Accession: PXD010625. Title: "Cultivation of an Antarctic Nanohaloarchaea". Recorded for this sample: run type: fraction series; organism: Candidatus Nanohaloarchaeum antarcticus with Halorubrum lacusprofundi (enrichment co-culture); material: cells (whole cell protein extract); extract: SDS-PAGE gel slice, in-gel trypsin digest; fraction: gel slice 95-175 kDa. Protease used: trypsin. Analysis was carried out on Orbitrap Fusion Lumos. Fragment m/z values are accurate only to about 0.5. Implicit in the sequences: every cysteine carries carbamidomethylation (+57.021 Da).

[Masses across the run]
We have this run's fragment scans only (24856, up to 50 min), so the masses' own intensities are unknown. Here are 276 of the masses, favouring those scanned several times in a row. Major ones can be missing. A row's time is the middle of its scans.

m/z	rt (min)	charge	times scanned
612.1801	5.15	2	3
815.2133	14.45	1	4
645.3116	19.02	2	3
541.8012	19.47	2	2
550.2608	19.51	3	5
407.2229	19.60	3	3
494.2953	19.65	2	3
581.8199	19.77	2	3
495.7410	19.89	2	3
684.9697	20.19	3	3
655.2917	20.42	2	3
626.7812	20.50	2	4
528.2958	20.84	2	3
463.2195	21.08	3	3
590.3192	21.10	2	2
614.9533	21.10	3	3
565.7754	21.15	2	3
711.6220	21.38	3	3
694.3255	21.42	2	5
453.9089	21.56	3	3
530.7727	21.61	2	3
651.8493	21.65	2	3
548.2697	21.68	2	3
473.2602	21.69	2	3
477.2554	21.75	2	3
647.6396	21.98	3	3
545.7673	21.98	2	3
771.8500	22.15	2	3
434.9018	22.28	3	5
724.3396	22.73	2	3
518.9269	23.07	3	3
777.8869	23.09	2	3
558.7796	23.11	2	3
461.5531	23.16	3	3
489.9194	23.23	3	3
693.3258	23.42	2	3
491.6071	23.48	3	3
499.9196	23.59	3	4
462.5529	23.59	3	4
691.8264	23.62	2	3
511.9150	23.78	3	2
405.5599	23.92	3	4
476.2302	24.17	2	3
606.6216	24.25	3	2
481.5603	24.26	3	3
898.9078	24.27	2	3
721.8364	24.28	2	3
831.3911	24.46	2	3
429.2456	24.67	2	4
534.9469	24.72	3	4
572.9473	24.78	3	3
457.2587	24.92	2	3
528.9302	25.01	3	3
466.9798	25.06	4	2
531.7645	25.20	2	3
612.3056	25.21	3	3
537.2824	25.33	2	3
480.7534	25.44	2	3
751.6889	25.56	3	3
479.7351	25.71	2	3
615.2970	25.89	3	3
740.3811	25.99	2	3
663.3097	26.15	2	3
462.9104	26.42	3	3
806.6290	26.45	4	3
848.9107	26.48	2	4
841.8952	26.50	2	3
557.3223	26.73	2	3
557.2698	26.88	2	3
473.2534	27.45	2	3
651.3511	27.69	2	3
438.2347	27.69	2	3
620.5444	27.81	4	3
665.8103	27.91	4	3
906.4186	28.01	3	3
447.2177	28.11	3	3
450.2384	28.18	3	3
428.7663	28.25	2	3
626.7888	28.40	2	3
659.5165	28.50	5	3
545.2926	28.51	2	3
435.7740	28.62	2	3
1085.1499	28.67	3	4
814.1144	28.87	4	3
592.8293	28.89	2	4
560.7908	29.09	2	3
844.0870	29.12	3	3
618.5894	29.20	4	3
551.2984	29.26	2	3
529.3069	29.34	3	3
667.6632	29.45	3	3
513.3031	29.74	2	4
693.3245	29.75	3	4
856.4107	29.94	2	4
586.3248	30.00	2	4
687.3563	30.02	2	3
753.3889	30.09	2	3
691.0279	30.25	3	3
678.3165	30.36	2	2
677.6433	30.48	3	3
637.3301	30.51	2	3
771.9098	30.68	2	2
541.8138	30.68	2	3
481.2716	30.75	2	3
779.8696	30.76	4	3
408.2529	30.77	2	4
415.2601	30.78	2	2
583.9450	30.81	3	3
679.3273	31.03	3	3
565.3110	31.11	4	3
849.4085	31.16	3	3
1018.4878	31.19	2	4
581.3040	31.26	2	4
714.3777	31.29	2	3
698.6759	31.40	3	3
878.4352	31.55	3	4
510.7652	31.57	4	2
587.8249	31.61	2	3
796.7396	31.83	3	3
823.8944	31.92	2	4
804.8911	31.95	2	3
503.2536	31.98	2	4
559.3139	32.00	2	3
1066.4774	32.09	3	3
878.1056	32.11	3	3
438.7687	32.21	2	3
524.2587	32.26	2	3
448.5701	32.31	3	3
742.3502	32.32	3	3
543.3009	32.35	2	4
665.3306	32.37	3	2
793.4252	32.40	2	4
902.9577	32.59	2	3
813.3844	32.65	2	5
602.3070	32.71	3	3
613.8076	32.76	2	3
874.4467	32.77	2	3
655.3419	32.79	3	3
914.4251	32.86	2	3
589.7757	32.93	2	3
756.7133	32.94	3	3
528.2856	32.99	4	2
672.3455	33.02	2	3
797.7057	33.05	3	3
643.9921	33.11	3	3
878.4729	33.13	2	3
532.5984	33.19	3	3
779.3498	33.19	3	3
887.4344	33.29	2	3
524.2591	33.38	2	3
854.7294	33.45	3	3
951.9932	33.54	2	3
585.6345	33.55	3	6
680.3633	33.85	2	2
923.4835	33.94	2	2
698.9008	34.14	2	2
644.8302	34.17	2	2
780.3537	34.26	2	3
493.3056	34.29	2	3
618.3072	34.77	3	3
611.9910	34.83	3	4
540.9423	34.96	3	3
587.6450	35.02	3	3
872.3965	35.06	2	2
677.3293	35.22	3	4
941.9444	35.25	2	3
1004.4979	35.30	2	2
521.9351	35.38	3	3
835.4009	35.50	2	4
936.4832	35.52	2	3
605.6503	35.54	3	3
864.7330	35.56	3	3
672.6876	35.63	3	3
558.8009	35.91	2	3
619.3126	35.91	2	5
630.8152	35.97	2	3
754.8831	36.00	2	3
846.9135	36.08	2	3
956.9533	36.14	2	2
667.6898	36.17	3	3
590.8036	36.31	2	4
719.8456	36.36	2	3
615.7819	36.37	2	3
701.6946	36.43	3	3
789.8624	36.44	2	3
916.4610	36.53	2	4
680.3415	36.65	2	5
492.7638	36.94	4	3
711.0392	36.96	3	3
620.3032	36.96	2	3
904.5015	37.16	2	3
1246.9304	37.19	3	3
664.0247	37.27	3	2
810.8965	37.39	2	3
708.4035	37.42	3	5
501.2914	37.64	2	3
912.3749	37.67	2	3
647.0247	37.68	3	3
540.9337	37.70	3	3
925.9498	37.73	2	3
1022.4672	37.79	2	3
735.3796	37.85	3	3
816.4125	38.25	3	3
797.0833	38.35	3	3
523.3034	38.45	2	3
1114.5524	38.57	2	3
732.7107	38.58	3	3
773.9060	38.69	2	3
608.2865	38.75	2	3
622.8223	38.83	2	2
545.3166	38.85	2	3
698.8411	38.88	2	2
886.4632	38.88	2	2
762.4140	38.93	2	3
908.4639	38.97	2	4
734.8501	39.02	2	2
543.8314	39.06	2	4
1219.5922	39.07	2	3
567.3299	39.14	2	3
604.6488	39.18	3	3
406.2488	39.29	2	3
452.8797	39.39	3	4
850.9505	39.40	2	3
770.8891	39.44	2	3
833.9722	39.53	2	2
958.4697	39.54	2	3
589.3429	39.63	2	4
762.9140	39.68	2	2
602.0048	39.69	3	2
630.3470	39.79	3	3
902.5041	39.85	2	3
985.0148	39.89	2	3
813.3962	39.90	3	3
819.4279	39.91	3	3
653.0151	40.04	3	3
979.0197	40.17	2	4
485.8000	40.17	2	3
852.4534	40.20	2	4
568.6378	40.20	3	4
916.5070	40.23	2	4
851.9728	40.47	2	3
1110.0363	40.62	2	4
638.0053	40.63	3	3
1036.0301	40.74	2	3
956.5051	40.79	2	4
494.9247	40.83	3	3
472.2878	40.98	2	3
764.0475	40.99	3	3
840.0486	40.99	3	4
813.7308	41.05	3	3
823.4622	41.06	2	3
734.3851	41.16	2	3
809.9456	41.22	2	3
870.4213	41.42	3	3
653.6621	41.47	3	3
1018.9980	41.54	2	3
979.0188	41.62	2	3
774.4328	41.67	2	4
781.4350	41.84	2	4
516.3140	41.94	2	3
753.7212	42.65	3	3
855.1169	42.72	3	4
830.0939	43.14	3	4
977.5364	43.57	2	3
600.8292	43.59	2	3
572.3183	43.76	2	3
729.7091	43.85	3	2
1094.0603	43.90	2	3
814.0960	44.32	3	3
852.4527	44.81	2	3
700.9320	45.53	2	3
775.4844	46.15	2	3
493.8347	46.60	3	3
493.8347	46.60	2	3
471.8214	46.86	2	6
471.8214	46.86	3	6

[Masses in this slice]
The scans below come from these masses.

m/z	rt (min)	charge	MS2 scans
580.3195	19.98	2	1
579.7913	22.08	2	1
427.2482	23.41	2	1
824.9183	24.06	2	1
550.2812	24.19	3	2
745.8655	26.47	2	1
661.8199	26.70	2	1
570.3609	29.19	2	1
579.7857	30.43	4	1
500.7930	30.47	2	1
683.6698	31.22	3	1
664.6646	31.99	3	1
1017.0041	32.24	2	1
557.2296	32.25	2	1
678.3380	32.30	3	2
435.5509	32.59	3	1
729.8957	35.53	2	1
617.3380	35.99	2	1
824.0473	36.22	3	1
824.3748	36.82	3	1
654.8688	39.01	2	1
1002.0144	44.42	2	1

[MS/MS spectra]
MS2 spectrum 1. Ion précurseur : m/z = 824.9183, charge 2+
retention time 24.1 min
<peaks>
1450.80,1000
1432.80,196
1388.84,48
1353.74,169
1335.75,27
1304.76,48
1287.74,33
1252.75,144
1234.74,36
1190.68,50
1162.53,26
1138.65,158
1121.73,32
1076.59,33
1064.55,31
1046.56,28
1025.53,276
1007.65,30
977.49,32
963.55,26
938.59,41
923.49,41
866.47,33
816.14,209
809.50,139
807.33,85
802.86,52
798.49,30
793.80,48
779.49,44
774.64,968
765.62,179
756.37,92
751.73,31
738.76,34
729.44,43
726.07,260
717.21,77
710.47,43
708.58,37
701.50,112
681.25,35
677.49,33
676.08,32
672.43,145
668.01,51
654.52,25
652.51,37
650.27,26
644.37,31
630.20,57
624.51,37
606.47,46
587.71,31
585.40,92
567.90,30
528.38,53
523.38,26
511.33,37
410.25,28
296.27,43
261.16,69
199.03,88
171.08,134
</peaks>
Annotation:
a2	171.08
b2	199.03
y2	261.16
b3	296.27
y5	528.38
y6	585.40
b6-H2O	606.47
b6	624.51
y7	672.43
y13 2+	677.49
y14 2+	726.07
y15-H2O 2+	765.62
y15 2+	774.64
y8	809.50
p-H2O 2+	816.14
y9	938.59
b9	977.49
y10-H2O	1007.65
y10	1025.53
b10-H2O	1046.56
b10	1064.55
y11	1138.65
a12	1190.68
y12-H2O	1234.74
y12	1252.75
y13-H2O	1335.75
y13	1353.74
b14	1388.84
y14-H2O	1432.80
y14	1450.80
Assignment: TPPTNLSEHSGPGLNK, 0.99

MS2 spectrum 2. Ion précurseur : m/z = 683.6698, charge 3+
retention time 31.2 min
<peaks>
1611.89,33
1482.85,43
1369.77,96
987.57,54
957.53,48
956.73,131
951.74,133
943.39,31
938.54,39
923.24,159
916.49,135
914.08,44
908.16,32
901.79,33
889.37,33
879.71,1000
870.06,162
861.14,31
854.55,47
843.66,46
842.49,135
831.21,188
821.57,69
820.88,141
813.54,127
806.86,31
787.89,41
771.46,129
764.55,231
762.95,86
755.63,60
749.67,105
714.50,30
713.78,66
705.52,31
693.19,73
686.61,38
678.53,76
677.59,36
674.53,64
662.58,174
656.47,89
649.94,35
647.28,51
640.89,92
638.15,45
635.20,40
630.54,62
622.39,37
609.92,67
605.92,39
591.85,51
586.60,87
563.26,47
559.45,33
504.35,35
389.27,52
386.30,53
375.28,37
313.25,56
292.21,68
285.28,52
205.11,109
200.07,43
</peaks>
Annotation:
b2	205.11
b3	292.21
y7 2+	386.30
y4	504.35
b6-H2O	647.28
y6-H2O	656.47
y6	674.53
y13 2+	693.19
y14 2+	749.67
b15-H2O 2+	764.55
y7	771.46
y15 2+ or b16 2+	831.21
y8	842.49
y8 13C	843.66
y16 2+	879.71
y17-H2O 2+	914.08
y17 2+	923.24
y18 2+	951.74
Assignment: M(ox)GSPYLDRGVDAPGIDLEK, 0.99

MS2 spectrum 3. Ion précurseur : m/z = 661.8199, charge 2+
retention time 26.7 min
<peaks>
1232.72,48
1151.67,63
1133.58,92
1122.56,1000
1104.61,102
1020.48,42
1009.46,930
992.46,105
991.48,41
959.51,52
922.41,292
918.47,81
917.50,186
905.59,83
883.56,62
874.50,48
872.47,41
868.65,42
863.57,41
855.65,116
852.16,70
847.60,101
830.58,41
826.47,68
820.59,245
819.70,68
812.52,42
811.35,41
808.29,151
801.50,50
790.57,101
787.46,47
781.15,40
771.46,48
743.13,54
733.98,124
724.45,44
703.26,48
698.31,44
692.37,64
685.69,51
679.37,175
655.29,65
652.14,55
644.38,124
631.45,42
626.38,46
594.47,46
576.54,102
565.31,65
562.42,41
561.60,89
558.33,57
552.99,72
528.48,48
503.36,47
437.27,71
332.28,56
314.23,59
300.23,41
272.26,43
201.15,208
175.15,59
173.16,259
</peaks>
Annotation:
a2	173.16
y1	175.15
b2	201.15
y2-H2O	272.26
b3	314.23
y3	437.27
y4	565.31
b6-H2O	626.38
b6	644.38
y5	679.37
y6	808.29
y7	922.41
y8-H2O	991.48
y8-NH3	992.46
y8	1009.46
y9-H2O	1104.61
y9	1122.56
Assignment: TVLSNENQFDR, 0.99

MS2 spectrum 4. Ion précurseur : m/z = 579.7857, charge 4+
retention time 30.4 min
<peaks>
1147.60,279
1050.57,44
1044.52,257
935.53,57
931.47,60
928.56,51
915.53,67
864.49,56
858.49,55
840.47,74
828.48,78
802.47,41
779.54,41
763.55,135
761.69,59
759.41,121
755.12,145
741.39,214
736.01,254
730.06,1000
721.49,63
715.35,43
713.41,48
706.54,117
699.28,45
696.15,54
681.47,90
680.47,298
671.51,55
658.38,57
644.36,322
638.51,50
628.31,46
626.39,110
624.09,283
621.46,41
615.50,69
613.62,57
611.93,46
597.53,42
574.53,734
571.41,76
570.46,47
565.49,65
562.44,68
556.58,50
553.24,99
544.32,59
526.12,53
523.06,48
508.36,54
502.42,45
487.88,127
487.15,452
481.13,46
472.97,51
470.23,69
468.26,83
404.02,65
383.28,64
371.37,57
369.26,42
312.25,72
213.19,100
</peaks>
Annotation:
y9 2+	468.26
y14 3+	487.15
y11 2+	574.53
y12 2+	624.09
y6	626.39
b7	658.38
y14 2+	730.06
b8-H2O	741.39
b8	759.41
y7	763.55
y15 2+	779.54
b9-H2O	840.47
b9	858.49
y8	864.49
y9	935.53
y10	1050.57
y11	1147.60
Assignment: SGEVDGLTVPDVPDATHGVGHTR, 0.99

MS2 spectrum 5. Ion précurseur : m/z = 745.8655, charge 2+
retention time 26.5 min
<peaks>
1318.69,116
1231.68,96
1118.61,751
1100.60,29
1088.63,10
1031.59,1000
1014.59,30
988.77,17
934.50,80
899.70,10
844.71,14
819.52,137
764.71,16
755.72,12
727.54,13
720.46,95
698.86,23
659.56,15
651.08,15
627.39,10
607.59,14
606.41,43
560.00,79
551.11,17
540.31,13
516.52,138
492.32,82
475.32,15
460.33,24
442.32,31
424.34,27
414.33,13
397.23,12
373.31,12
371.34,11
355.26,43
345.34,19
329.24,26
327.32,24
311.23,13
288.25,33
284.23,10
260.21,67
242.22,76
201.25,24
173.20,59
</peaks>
Annotation:
b2	173.20
b3-H2O	242.22
b3	260.21
b4-H2O	355.26
b4	373.31
b5-H2O	442.32
b5	460.33
y4	492.32
y9 2+	516.52
y10 2+	560.00
y5	606.41
y5 13C	607.59
y6	720.46
y7	819.52
y8	934.50
y9-NH3	1014.59
y9	1031.59
y10-H2O	1100.60
y10	1118.61
y11	1231.68
y12	1318.69
Assignment: TASISPDVNNPGYR, 0.99

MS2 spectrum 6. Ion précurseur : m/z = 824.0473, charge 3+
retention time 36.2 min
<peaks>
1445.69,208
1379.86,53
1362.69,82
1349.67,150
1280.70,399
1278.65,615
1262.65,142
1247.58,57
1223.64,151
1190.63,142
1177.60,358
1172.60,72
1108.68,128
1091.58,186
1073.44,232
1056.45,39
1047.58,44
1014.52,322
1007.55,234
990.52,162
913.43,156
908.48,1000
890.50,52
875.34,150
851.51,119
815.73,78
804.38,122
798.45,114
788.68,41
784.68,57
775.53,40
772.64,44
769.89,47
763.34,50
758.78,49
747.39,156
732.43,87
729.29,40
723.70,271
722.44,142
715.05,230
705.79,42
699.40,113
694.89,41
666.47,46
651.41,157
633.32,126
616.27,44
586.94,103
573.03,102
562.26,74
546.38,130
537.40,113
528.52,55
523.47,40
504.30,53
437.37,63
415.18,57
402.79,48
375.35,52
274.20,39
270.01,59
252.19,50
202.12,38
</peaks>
Annotation:
b2	252.19
y3	375.35
b7 2+	402.79
b3	415.18
y4	504.30
b10-H2O 2+	537.40
b10 2+	546.38
b4	562.26
b11-H2O 2+	586.94
b5-NH3	616.27
b5	633.32
y5	651.41
y6	722.44
b6-H2O	729.29
b6	747.39
y15 2+	798.45
b7	804.38
y7	851.51
b8	875.34
y8-H2O	890.50
y8	908.48
b9 or y9-NH3	990.52
y9	1007.55
b10-H2O	1073.44
b10 or y10-NH3	1091.58
y10	1108.68
b11-H2O	1172.60
b11	1190.63
y11	1223.64
b12	1247.58
y12-H2O	1262.65
y12	1280.70
b13 or y13-NH3	1362.69
y13	1379.86
b14-H2O	1445.69
Assignment: HNYFANGADTVGDTVGEAFELSR, 0.99

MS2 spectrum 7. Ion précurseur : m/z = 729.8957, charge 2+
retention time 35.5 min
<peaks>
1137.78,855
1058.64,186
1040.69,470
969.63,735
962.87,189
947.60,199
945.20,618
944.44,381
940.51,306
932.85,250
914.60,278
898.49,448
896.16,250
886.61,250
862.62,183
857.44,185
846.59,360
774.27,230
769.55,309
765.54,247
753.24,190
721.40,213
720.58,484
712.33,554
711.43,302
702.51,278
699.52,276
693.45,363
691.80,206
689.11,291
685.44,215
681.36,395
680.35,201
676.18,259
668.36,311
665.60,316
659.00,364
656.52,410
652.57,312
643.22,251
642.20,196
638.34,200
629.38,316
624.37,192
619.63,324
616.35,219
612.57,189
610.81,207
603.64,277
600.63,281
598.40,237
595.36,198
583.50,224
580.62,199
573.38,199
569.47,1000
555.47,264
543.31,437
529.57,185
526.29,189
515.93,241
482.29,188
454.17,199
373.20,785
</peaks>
Annotation:
y3	373.20
y5-NH3	526.29
y5	543.31
y11 2+	569.47
y6	656.52
y7	769.55
y8	898.49
y9	969.63
y10	1040.69
y11	1137.78
Assignment: GYTPAAEILGIPEK, 0.99

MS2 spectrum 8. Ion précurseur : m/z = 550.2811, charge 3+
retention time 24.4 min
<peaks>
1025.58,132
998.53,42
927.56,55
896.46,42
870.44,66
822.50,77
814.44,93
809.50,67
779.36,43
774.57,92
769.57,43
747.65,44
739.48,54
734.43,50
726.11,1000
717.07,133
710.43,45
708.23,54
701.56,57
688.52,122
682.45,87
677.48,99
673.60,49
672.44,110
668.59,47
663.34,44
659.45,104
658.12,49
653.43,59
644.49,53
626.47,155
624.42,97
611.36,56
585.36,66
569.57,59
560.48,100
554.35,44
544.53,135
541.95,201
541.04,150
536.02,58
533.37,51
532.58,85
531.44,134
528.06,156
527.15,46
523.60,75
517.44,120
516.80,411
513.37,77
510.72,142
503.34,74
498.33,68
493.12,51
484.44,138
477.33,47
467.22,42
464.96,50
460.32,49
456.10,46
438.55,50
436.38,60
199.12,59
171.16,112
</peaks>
Same neutral mass as scan 1, in a different charge state and at about the same time. Shared peaks include that scan's b6, y6, y7, y8, y10, y13 2+, y14 2+ and y15 2+.
Annotation:
a2	171.16
b2	199.12
y14 3+	484.44
y10 2+	513.37
y15 3+	516.80
p-H2O 3+	544.53
y6	585.36
b6	624.42
y7	672.44
y7 13C	673.60
y13 2+	677.48
y14-H2O 2+	717.07
y14 2+	726.11
y15 2+	774.57
y8	809.50
b8-H2O	822.50
y10	1025.58
Assignment: TPPTNLSEHSGPGLNK, 0.99

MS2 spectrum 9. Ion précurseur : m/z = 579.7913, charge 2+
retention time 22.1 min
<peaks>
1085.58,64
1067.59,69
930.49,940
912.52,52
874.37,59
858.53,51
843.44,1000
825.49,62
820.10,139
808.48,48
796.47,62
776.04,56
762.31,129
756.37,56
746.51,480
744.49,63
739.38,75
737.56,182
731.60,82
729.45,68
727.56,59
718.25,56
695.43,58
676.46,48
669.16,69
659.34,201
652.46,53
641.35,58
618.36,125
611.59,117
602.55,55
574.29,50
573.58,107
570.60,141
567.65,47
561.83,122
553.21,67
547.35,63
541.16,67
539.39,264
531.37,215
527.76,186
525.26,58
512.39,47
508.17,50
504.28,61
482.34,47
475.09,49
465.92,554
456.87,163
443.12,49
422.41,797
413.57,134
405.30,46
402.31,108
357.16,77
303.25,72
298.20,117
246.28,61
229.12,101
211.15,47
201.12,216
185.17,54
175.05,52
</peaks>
Annotation:
y1	175.05
a2	201.12
b2-H2O	211.15
b2	229.12
b3-H2O	298.20
y2	303.25
y3	402.31
y7 2+	422.41
y8-H2O 2+	456.87
y8 2+	465.92
b5-H2O	482.34
y4	531.37
p-H2O 2+	570.60
y5-H2O	641.35
y5	659.34
b7-H2O	739.38
y6	746.51
y7-H2O	825.49
y7	843.44
y8-H2O	912.52
y8	930.49
Assignment: EVSPSQEVQR, 0.99

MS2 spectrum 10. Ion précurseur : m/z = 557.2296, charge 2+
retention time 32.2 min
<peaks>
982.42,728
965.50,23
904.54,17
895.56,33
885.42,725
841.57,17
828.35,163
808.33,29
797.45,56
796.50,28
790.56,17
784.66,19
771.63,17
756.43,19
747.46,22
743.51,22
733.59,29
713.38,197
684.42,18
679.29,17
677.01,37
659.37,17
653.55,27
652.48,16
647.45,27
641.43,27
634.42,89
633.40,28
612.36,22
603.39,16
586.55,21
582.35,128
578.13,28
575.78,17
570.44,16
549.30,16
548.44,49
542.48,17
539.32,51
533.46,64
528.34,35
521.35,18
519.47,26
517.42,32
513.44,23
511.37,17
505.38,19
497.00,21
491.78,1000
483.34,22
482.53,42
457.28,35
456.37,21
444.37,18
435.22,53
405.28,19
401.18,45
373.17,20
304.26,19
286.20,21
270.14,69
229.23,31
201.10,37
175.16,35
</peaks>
Annotation:
y1	175.16
a2	201.10
b2	229.23
b4	401.18
y3	435.22
y8 2+	491.78
p-H2O 2+	548.44
y4	582.35
b6	679.29
y5	713.38
y6	828.35
y7	885.42
y8-NH3	965.50
y8	982.42
Assignment: MPGDMFMER, 0.99

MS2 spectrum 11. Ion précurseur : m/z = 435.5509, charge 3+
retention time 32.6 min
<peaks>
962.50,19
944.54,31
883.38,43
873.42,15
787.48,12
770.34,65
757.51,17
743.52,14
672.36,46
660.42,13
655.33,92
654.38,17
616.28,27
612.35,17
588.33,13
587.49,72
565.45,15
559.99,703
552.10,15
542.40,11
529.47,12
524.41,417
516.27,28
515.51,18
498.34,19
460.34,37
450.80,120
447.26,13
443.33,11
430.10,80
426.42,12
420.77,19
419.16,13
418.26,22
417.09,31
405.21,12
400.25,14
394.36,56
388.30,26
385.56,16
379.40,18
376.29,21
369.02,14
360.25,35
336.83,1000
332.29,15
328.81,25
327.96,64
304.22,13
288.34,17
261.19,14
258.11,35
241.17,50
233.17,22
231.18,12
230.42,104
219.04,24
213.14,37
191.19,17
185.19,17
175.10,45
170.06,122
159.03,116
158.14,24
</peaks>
Annotation:
y1-NH3	158.14
imm. W	159.03
y1	175.10
y3 2+ or a2	230.42
b2	258.11
y5 2+	336.83
y6 2+	394.36
y7 2+	450.80
y3	460.34
y8 2+	524.41
y9 2+	559.99
y5-NH3	655.33
y5	672.36
y6-NH3	770.34
Assignment: WAFLDPDRER, 0.99

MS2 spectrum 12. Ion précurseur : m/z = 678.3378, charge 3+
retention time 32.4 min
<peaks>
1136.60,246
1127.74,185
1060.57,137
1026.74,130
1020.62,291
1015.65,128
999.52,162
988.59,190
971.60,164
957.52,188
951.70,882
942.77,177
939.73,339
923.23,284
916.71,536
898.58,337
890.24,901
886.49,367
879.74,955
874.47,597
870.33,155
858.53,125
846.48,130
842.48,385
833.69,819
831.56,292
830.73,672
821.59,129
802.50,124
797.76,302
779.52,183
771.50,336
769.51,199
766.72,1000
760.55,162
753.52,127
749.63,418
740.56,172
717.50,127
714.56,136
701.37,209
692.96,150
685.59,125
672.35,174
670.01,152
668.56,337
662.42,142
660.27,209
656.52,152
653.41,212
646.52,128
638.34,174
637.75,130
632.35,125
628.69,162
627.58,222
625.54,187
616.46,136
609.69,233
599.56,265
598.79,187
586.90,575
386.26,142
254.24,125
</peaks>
Compared with scan 2, the neutral mass is about 16.00 Da lighter. Recurring here: that scan's y7, y7 2+, y8, y13 2+, y14 2+, y17 2+ and y18 2+.
Annotation:
y7 2+	386.26
y16 3+	586.90
y13 2+	692.96
y14 2+	749.63
y7	771.50
y15 2+	830.73
y8	842.48
y16 2+ or b17 2+	879.74
y17 2+	923.23
y18 2+	951.70
y9	957.52
Assignment: MGSPYLDRGVDAPGIDLEK, 0.98

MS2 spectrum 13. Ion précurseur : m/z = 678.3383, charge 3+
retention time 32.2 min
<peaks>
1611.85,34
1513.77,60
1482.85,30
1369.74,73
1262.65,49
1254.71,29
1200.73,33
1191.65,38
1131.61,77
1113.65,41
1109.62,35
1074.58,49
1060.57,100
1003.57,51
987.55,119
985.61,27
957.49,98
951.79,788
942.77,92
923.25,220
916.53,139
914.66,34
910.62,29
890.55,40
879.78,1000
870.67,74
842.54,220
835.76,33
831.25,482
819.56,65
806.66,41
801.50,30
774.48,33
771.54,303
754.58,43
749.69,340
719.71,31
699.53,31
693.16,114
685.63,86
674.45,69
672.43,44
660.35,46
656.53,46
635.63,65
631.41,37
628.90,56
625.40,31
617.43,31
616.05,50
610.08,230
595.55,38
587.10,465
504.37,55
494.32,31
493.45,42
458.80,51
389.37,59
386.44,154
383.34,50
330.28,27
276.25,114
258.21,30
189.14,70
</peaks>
Same precursor as scan 12 and at about the same time. Shared peaks include that scan's y7 2+, y8, y9, y13 2+, y14 2+, y16 3+, y17 2+ and y18 2+.
Annotation:
b2	189.14
y2	276.25
y7 2+	386.44
y3	389.37
y4	504.37
y16 3+	587.10
y17-H2O 3+ or y17-NH3 3+	610.08
y5	617.43
b6-H2O	631.41
y12 2+	635.63
y6-H2O	656.53
y6	674.45
y13 2+	693.16
y14 2+	749.69
y7	771.54
y15 2+	831.25
y8	842.54
y16 2+ or b17 2+	879.78
y17 2+	923.25
y18-H2O 2+	942.77
y18 2+	951.79
y9	957.49
y11	1113.65
b11	1191.65
b12	1262.65
Assignment: MGSPYLDRGVDAPGIDLEK, 0.99

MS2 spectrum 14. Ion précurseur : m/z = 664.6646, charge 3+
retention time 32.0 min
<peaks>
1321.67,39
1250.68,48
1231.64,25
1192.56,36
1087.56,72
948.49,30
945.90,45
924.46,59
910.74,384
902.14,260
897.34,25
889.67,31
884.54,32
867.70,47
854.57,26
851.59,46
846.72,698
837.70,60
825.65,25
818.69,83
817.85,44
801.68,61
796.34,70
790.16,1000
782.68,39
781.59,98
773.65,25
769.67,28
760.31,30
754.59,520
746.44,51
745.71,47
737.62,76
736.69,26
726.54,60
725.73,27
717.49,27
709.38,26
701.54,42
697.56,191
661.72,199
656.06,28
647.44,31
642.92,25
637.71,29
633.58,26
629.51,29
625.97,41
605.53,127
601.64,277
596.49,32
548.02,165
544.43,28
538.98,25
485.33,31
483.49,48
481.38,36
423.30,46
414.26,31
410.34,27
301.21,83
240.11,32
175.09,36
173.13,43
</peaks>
Annotation:
b2	173.13
y1	175.09
b3	301.21
b4	414.26
y9 2+	548.02
y16-H2O 3+ or y16-NH3 3+	601.64
y10 2+	605.53
y11 2+	661.72
y12 2+	697.56
y13 2+	754.59
y14 2+	790.16
y15 2+	846.72
y16 2+	910.74
y17 2+	945.90
y8-NH3	948.49
Assignment: TAQLANALDEYGIERGDR, 0.99

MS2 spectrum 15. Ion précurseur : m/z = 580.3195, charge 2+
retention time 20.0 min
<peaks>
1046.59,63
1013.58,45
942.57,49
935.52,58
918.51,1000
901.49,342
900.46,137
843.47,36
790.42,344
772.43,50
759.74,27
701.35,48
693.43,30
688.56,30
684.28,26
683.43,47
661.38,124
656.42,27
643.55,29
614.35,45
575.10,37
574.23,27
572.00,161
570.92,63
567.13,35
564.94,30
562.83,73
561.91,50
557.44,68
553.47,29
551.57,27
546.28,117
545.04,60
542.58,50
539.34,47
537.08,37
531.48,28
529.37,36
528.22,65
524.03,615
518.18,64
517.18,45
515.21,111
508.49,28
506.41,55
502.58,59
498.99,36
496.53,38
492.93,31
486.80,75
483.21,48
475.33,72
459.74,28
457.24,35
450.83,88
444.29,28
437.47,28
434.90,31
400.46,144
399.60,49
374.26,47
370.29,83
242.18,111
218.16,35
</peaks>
Annotation:
y2	218.16
b2	242.18
b3	370.29
y4	374.26
y9-H2O 2+	450.83
y5-H2O	457.24
y9 2+	459.74
y5	475.33
y10 2+	524.03
y6	546.28
b5	614.35
y7	661.38
y8-H2O	772.43
y8	790.42
b8	843.47
y9-H2O	900.46
y9-NH3	901.49
y9	918.51
b9	942.57
b10	1013.58
y10	1046.59
Assignment: IKQEDATGVAK, 0.99

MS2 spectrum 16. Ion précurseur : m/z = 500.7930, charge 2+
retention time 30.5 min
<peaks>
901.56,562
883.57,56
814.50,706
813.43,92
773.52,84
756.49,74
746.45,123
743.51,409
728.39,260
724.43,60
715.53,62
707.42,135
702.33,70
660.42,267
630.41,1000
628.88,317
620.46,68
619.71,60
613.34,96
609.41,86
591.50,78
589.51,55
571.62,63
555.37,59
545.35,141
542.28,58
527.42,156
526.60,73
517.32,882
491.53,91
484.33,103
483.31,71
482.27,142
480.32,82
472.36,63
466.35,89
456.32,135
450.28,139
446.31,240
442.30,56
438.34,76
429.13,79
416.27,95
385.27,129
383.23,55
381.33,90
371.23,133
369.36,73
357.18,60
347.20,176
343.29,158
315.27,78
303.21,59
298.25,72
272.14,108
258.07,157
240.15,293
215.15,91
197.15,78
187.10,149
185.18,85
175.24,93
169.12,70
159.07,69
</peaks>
Annotation:
a2	159.07
b2-H2O	169.12
y1	175.24
b2	187.10
b3-H2O	240.15
b3	258.07
y2-H2O	272.14
a4	343.29
y3	347.20
b4	371.23
y4	446.31
a5	456.32
b5-H2O	466.35
b5	484.33
y5	517.32
a6	527.42
b6	555.37
y6-NH3	613.34
y6	630.41
y7	743.51
y8	814.50
y9-H2O	883.57
y9	901.56
Assignment: VSALLAVGDR, 0.99

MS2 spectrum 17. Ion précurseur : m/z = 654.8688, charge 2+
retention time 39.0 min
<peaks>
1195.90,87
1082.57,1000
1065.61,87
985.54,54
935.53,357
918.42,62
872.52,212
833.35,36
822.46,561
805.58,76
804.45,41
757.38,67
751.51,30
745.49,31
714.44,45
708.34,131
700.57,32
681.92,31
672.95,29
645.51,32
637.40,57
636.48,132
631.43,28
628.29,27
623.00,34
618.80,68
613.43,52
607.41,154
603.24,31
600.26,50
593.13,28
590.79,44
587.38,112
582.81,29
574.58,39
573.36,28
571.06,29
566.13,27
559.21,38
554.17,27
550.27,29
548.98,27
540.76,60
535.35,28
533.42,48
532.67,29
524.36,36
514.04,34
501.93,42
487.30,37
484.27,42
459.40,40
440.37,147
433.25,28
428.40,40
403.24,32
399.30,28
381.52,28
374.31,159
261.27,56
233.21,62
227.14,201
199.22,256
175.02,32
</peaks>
Annotation:
y1	175.02
a2	199.22
b2	227.14
b3	374.31
y3	403.24
a4	459.40
b4	487.30
y4	550.27
y5	607.41
y6	708.34
y7-H2O	804.45
y7	822.46
y8-NH3	918.42
y8	935.53
y9-NH3	1065.61
y9	1082.57
Assignment: IIFINTGFLDR, 0.99

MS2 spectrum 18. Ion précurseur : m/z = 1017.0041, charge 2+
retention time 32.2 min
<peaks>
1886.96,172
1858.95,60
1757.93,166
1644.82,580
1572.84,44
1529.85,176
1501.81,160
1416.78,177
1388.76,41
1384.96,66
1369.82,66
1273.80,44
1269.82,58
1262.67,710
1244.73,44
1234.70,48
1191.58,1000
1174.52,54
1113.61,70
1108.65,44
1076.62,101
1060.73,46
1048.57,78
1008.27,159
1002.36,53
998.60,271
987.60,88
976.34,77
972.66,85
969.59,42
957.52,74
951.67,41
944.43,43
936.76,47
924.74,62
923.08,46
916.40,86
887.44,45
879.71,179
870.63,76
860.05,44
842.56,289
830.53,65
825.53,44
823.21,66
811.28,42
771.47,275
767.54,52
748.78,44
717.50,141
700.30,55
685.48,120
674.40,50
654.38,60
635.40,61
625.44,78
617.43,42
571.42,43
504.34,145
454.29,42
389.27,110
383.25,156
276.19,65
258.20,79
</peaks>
Same neutral mass as scan 13, at another charge and at about the same time. The peaks in common include that scan's y6, y7, y8, y9, y11, y12 2+, y17 2+ and y18 2+.
Annotation:
y3	389.27
y4	504.34
y5	617.43
y12 2+	635.40
y6	674.40
y7	771.47
y8-NH3	825.53
y8	842.56
y16 2+ or b17 2+	879.71
y17 2+	923.08
y18 2+	951.67
y9	957.52
p-H2O 2+	1008.27
a10	1048.57
b10	1076.62
y11	1113.61
b11-NH3	1174.52
b11	1191.58
a12	1234.70
b12-H2O	1244.73
b12	1262.67
y12	1269.82
a14	1388.76
b14	1416.78
a15	1501.81
b15	1529.85
b16	1644.82
y16 or b17	1757.93
a18	1858.95
b18	1886.96
Assignment: MGSPYLDRGVDAPGIDLEK, 0.99

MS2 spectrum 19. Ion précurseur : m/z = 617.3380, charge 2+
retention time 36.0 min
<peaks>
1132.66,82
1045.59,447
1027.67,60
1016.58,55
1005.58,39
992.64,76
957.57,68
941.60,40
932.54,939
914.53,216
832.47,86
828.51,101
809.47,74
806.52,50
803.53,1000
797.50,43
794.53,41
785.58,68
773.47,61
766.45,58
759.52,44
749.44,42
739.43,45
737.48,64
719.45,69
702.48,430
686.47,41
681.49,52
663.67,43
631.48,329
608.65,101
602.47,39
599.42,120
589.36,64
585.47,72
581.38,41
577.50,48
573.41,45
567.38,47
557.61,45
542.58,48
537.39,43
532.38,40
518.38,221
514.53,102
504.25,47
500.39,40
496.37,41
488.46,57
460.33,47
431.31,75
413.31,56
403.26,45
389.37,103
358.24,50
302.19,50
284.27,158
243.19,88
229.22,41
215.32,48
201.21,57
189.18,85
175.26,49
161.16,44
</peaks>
Annotation:
a2	161.16
y1	175.26
b2	189.18
b3-H2O	284.27
b3	302.19
y3	389.37
a4	403.26
b4-H2O	413.31
b4	431.31
y4-H2O	500.39
y9-H2O 2+	514.53
y4	518.38
b5	532.38
p-H2O 2+	608.65
y5	631.48
y6	702.48
y7-H2O	785.58
y7	803.53
b8-NH3	828.51
y8-H2O	914.53
y8	932.54
y9-H2O	1027.67
y9	1045.59
y10	1132.66
Assignment: TSLETALETLR, 0.99

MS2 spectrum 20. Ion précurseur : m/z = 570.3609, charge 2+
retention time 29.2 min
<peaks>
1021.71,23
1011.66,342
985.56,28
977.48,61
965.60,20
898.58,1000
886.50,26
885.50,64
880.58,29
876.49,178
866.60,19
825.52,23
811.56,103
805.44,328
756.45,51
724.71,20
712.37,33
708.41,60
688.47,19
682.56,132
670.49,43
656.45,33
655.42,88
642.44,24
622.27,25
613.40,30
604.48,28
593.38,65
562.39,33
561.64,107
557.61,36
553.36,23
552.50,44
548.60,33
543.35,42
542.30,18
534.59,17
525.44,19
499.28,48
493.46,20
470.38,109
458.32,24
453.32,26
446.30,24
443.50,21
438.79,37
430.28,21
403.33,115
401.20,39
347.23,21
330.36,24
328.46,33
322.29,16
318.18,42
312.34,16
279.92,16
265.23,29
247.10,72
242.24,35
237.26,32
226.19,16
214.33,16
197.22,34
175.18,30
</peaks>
Annotation:
y1	175.18
b2	242.24
a4	430.28
y4-NH3	453.32
b4	458.32
y4	470.38
a5	543.35
p-H2O 2+	561.64
a6	642.44
b6	670.49
y6	682.56
y7	811.56
b8	866.60
y8-H2O	880.58
y8	898.58
b9	965.60
y9	1011.66
Assignment: KISEIVPVVR, 0.99

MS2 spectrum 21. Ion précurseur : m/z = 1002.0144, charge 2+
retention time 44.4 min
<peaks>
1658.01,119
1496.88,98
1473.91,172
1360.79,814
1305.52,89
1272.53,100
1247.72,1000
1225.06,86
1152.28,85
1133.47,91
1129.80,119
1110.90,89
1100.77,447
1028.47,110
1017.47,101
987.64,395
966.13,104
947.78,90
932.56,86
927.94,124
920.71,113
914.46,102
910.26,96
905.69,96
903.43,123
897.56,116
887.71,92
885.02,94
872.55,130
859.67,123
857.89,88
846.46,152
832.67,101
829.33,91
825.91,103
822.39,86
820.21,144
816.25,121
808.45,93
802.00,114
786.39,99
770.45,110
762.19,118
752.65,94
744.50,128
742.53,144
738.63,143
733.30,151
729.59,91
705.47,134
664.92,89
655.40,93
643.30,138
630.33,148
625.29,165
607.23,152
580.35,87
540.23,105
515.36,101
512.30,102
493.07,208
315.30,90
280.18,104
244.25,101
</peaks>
Annotation:
y2	244.25
y3	315.30
b5-H2O	512.30
y5	515.36
b6-H2O	625.29
y6	630.33
b6	643.30
y8	872.55
b8	903.43
y9	987.64
y10	1100.77
y11	1247.72
y12	1360.79
y13	1473.91
y15	1658.01
Assignment: EESPSIIFIDELDSIAPK, 0.99

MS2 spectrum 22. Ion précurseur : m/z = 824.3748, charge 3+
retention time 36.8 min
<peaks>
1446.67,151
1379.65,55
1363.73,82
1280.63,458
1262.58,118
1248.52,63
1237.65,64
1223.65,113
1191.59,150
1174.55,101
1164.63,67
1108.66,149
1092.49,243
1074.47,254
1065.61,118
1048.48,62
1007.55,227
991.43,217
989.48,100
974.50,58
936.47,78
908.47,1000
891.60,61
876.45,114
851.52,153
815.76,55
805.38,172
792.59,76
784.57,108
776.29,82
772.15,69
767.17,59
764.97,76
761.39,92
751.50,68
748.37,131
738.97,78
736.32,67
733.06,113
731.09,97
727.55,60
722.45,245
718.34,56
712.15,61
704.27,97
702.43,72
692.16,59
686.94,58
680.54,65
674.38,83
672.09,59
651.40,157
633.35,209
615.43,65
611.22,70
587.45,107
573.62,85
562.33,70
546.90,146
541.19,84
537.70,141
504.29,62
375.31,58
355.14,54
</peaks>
Against scan 6, this peptide measures about 0.98 Da heavier. The peaks in common include scan 6's y6, y7, y8, y9, y10, y11, y12 and y13.
Annotation:
y3	375.31
y4	504.29
b10 2+	546.90
b4	562.33
b11-H2O 2+	587.45
b5	633.35
y5	651.40
y6	722.45
b14 2+	733.06
b6	748.37
b7	805.38
y7	851.52
b8	876.45
y8	908.47
b9-NH3	974.50
y9-H2O	989.48
b9	991.43
y9	1007.55
b10-H2O	1074.47
b10	1092.49
y10	1108.66
b11-NH3	1174.55
b11	1191.59
y11	1223.65
b12	1248.52
y12	1280.63
b13	1363.73
y13	1379.65
b14-H2O	1446.67
Assignment: HNYFAN(deam)GADTVGDTVGEAFELSR, 0.95

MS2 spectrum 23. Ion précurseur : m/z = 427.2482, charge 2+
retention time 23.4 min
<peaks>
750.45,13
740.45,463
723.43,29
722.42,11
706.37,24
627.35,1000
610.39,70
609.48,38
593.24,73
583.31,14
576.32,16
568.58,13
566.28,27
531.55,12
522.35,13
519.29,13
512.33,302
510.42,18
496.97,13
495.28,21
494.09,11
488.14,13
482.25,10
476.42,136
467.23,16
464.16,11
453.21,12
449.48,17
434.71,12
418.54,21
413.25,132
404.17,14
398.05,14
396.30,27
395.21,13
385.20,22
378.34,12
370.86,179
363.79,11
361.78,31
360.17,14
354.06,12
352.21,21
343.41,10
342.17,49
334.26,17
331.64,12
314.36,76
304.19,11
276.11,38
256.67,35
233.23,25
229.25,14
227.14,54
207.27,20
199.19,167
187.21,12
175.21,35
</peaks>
Annotation:
y1	175.21
a2	199.19
b2	227.14
y4 2+	256.67
y2	276.11
b3	342.17
y6 2+	370.86
y3-NH3	396.30
y3	413.25
y4-NH3	495.28
y4	512.33
y5-NH3	610.39
y5	627.35
y6-NH3	723.43
y6	740.45
Assignment: ILDVHTR, 0.99

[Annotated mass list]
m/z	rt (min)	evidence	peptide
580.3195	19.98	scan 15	IKQEDATGVAK
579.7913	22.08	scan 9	EVSPSQEVQR
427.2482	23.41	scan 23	ILDVHTR
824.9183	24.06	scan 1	TPPTNLSEHSGPGLNK
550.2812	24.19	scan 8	TPPTNLSEHSGPGLNK
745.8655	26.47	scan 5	TASISPDVNNPGYR
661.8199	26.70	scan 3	TVLSNENQFDR
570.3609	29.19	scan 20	KISEIVPVVR
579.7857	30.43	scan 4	SGEVDGLTVPDVPDATHGVGHTR
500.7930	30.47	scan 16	VSALLAVGDR
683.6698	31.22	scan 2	M(ox)GSPYLDRGVDAPGIDLEK
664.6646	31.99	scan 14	TAQLANALDEYGIERGDR
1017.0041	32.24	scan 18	MGSPYLDRGVDAPGIDLEK
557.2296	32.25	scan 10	MPGDMFMER
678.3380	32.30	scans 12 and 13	MGSPYLDRGVDAPGIDLEK
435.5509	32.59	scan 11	WAFLDPDRER
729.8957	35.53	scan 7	GYTPAAEILGIPEK
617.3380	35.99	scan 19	TSLETALETLR
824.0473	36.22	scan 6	HNYFANGADTVGDTVGEAFELSR
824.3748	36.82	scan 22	HNYFAN(deam)GADTVGDTVGEAFELSR
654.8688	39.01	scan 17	IIFINTGFLDR
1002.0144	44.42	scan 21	EESPSIIFIDELDSIAPK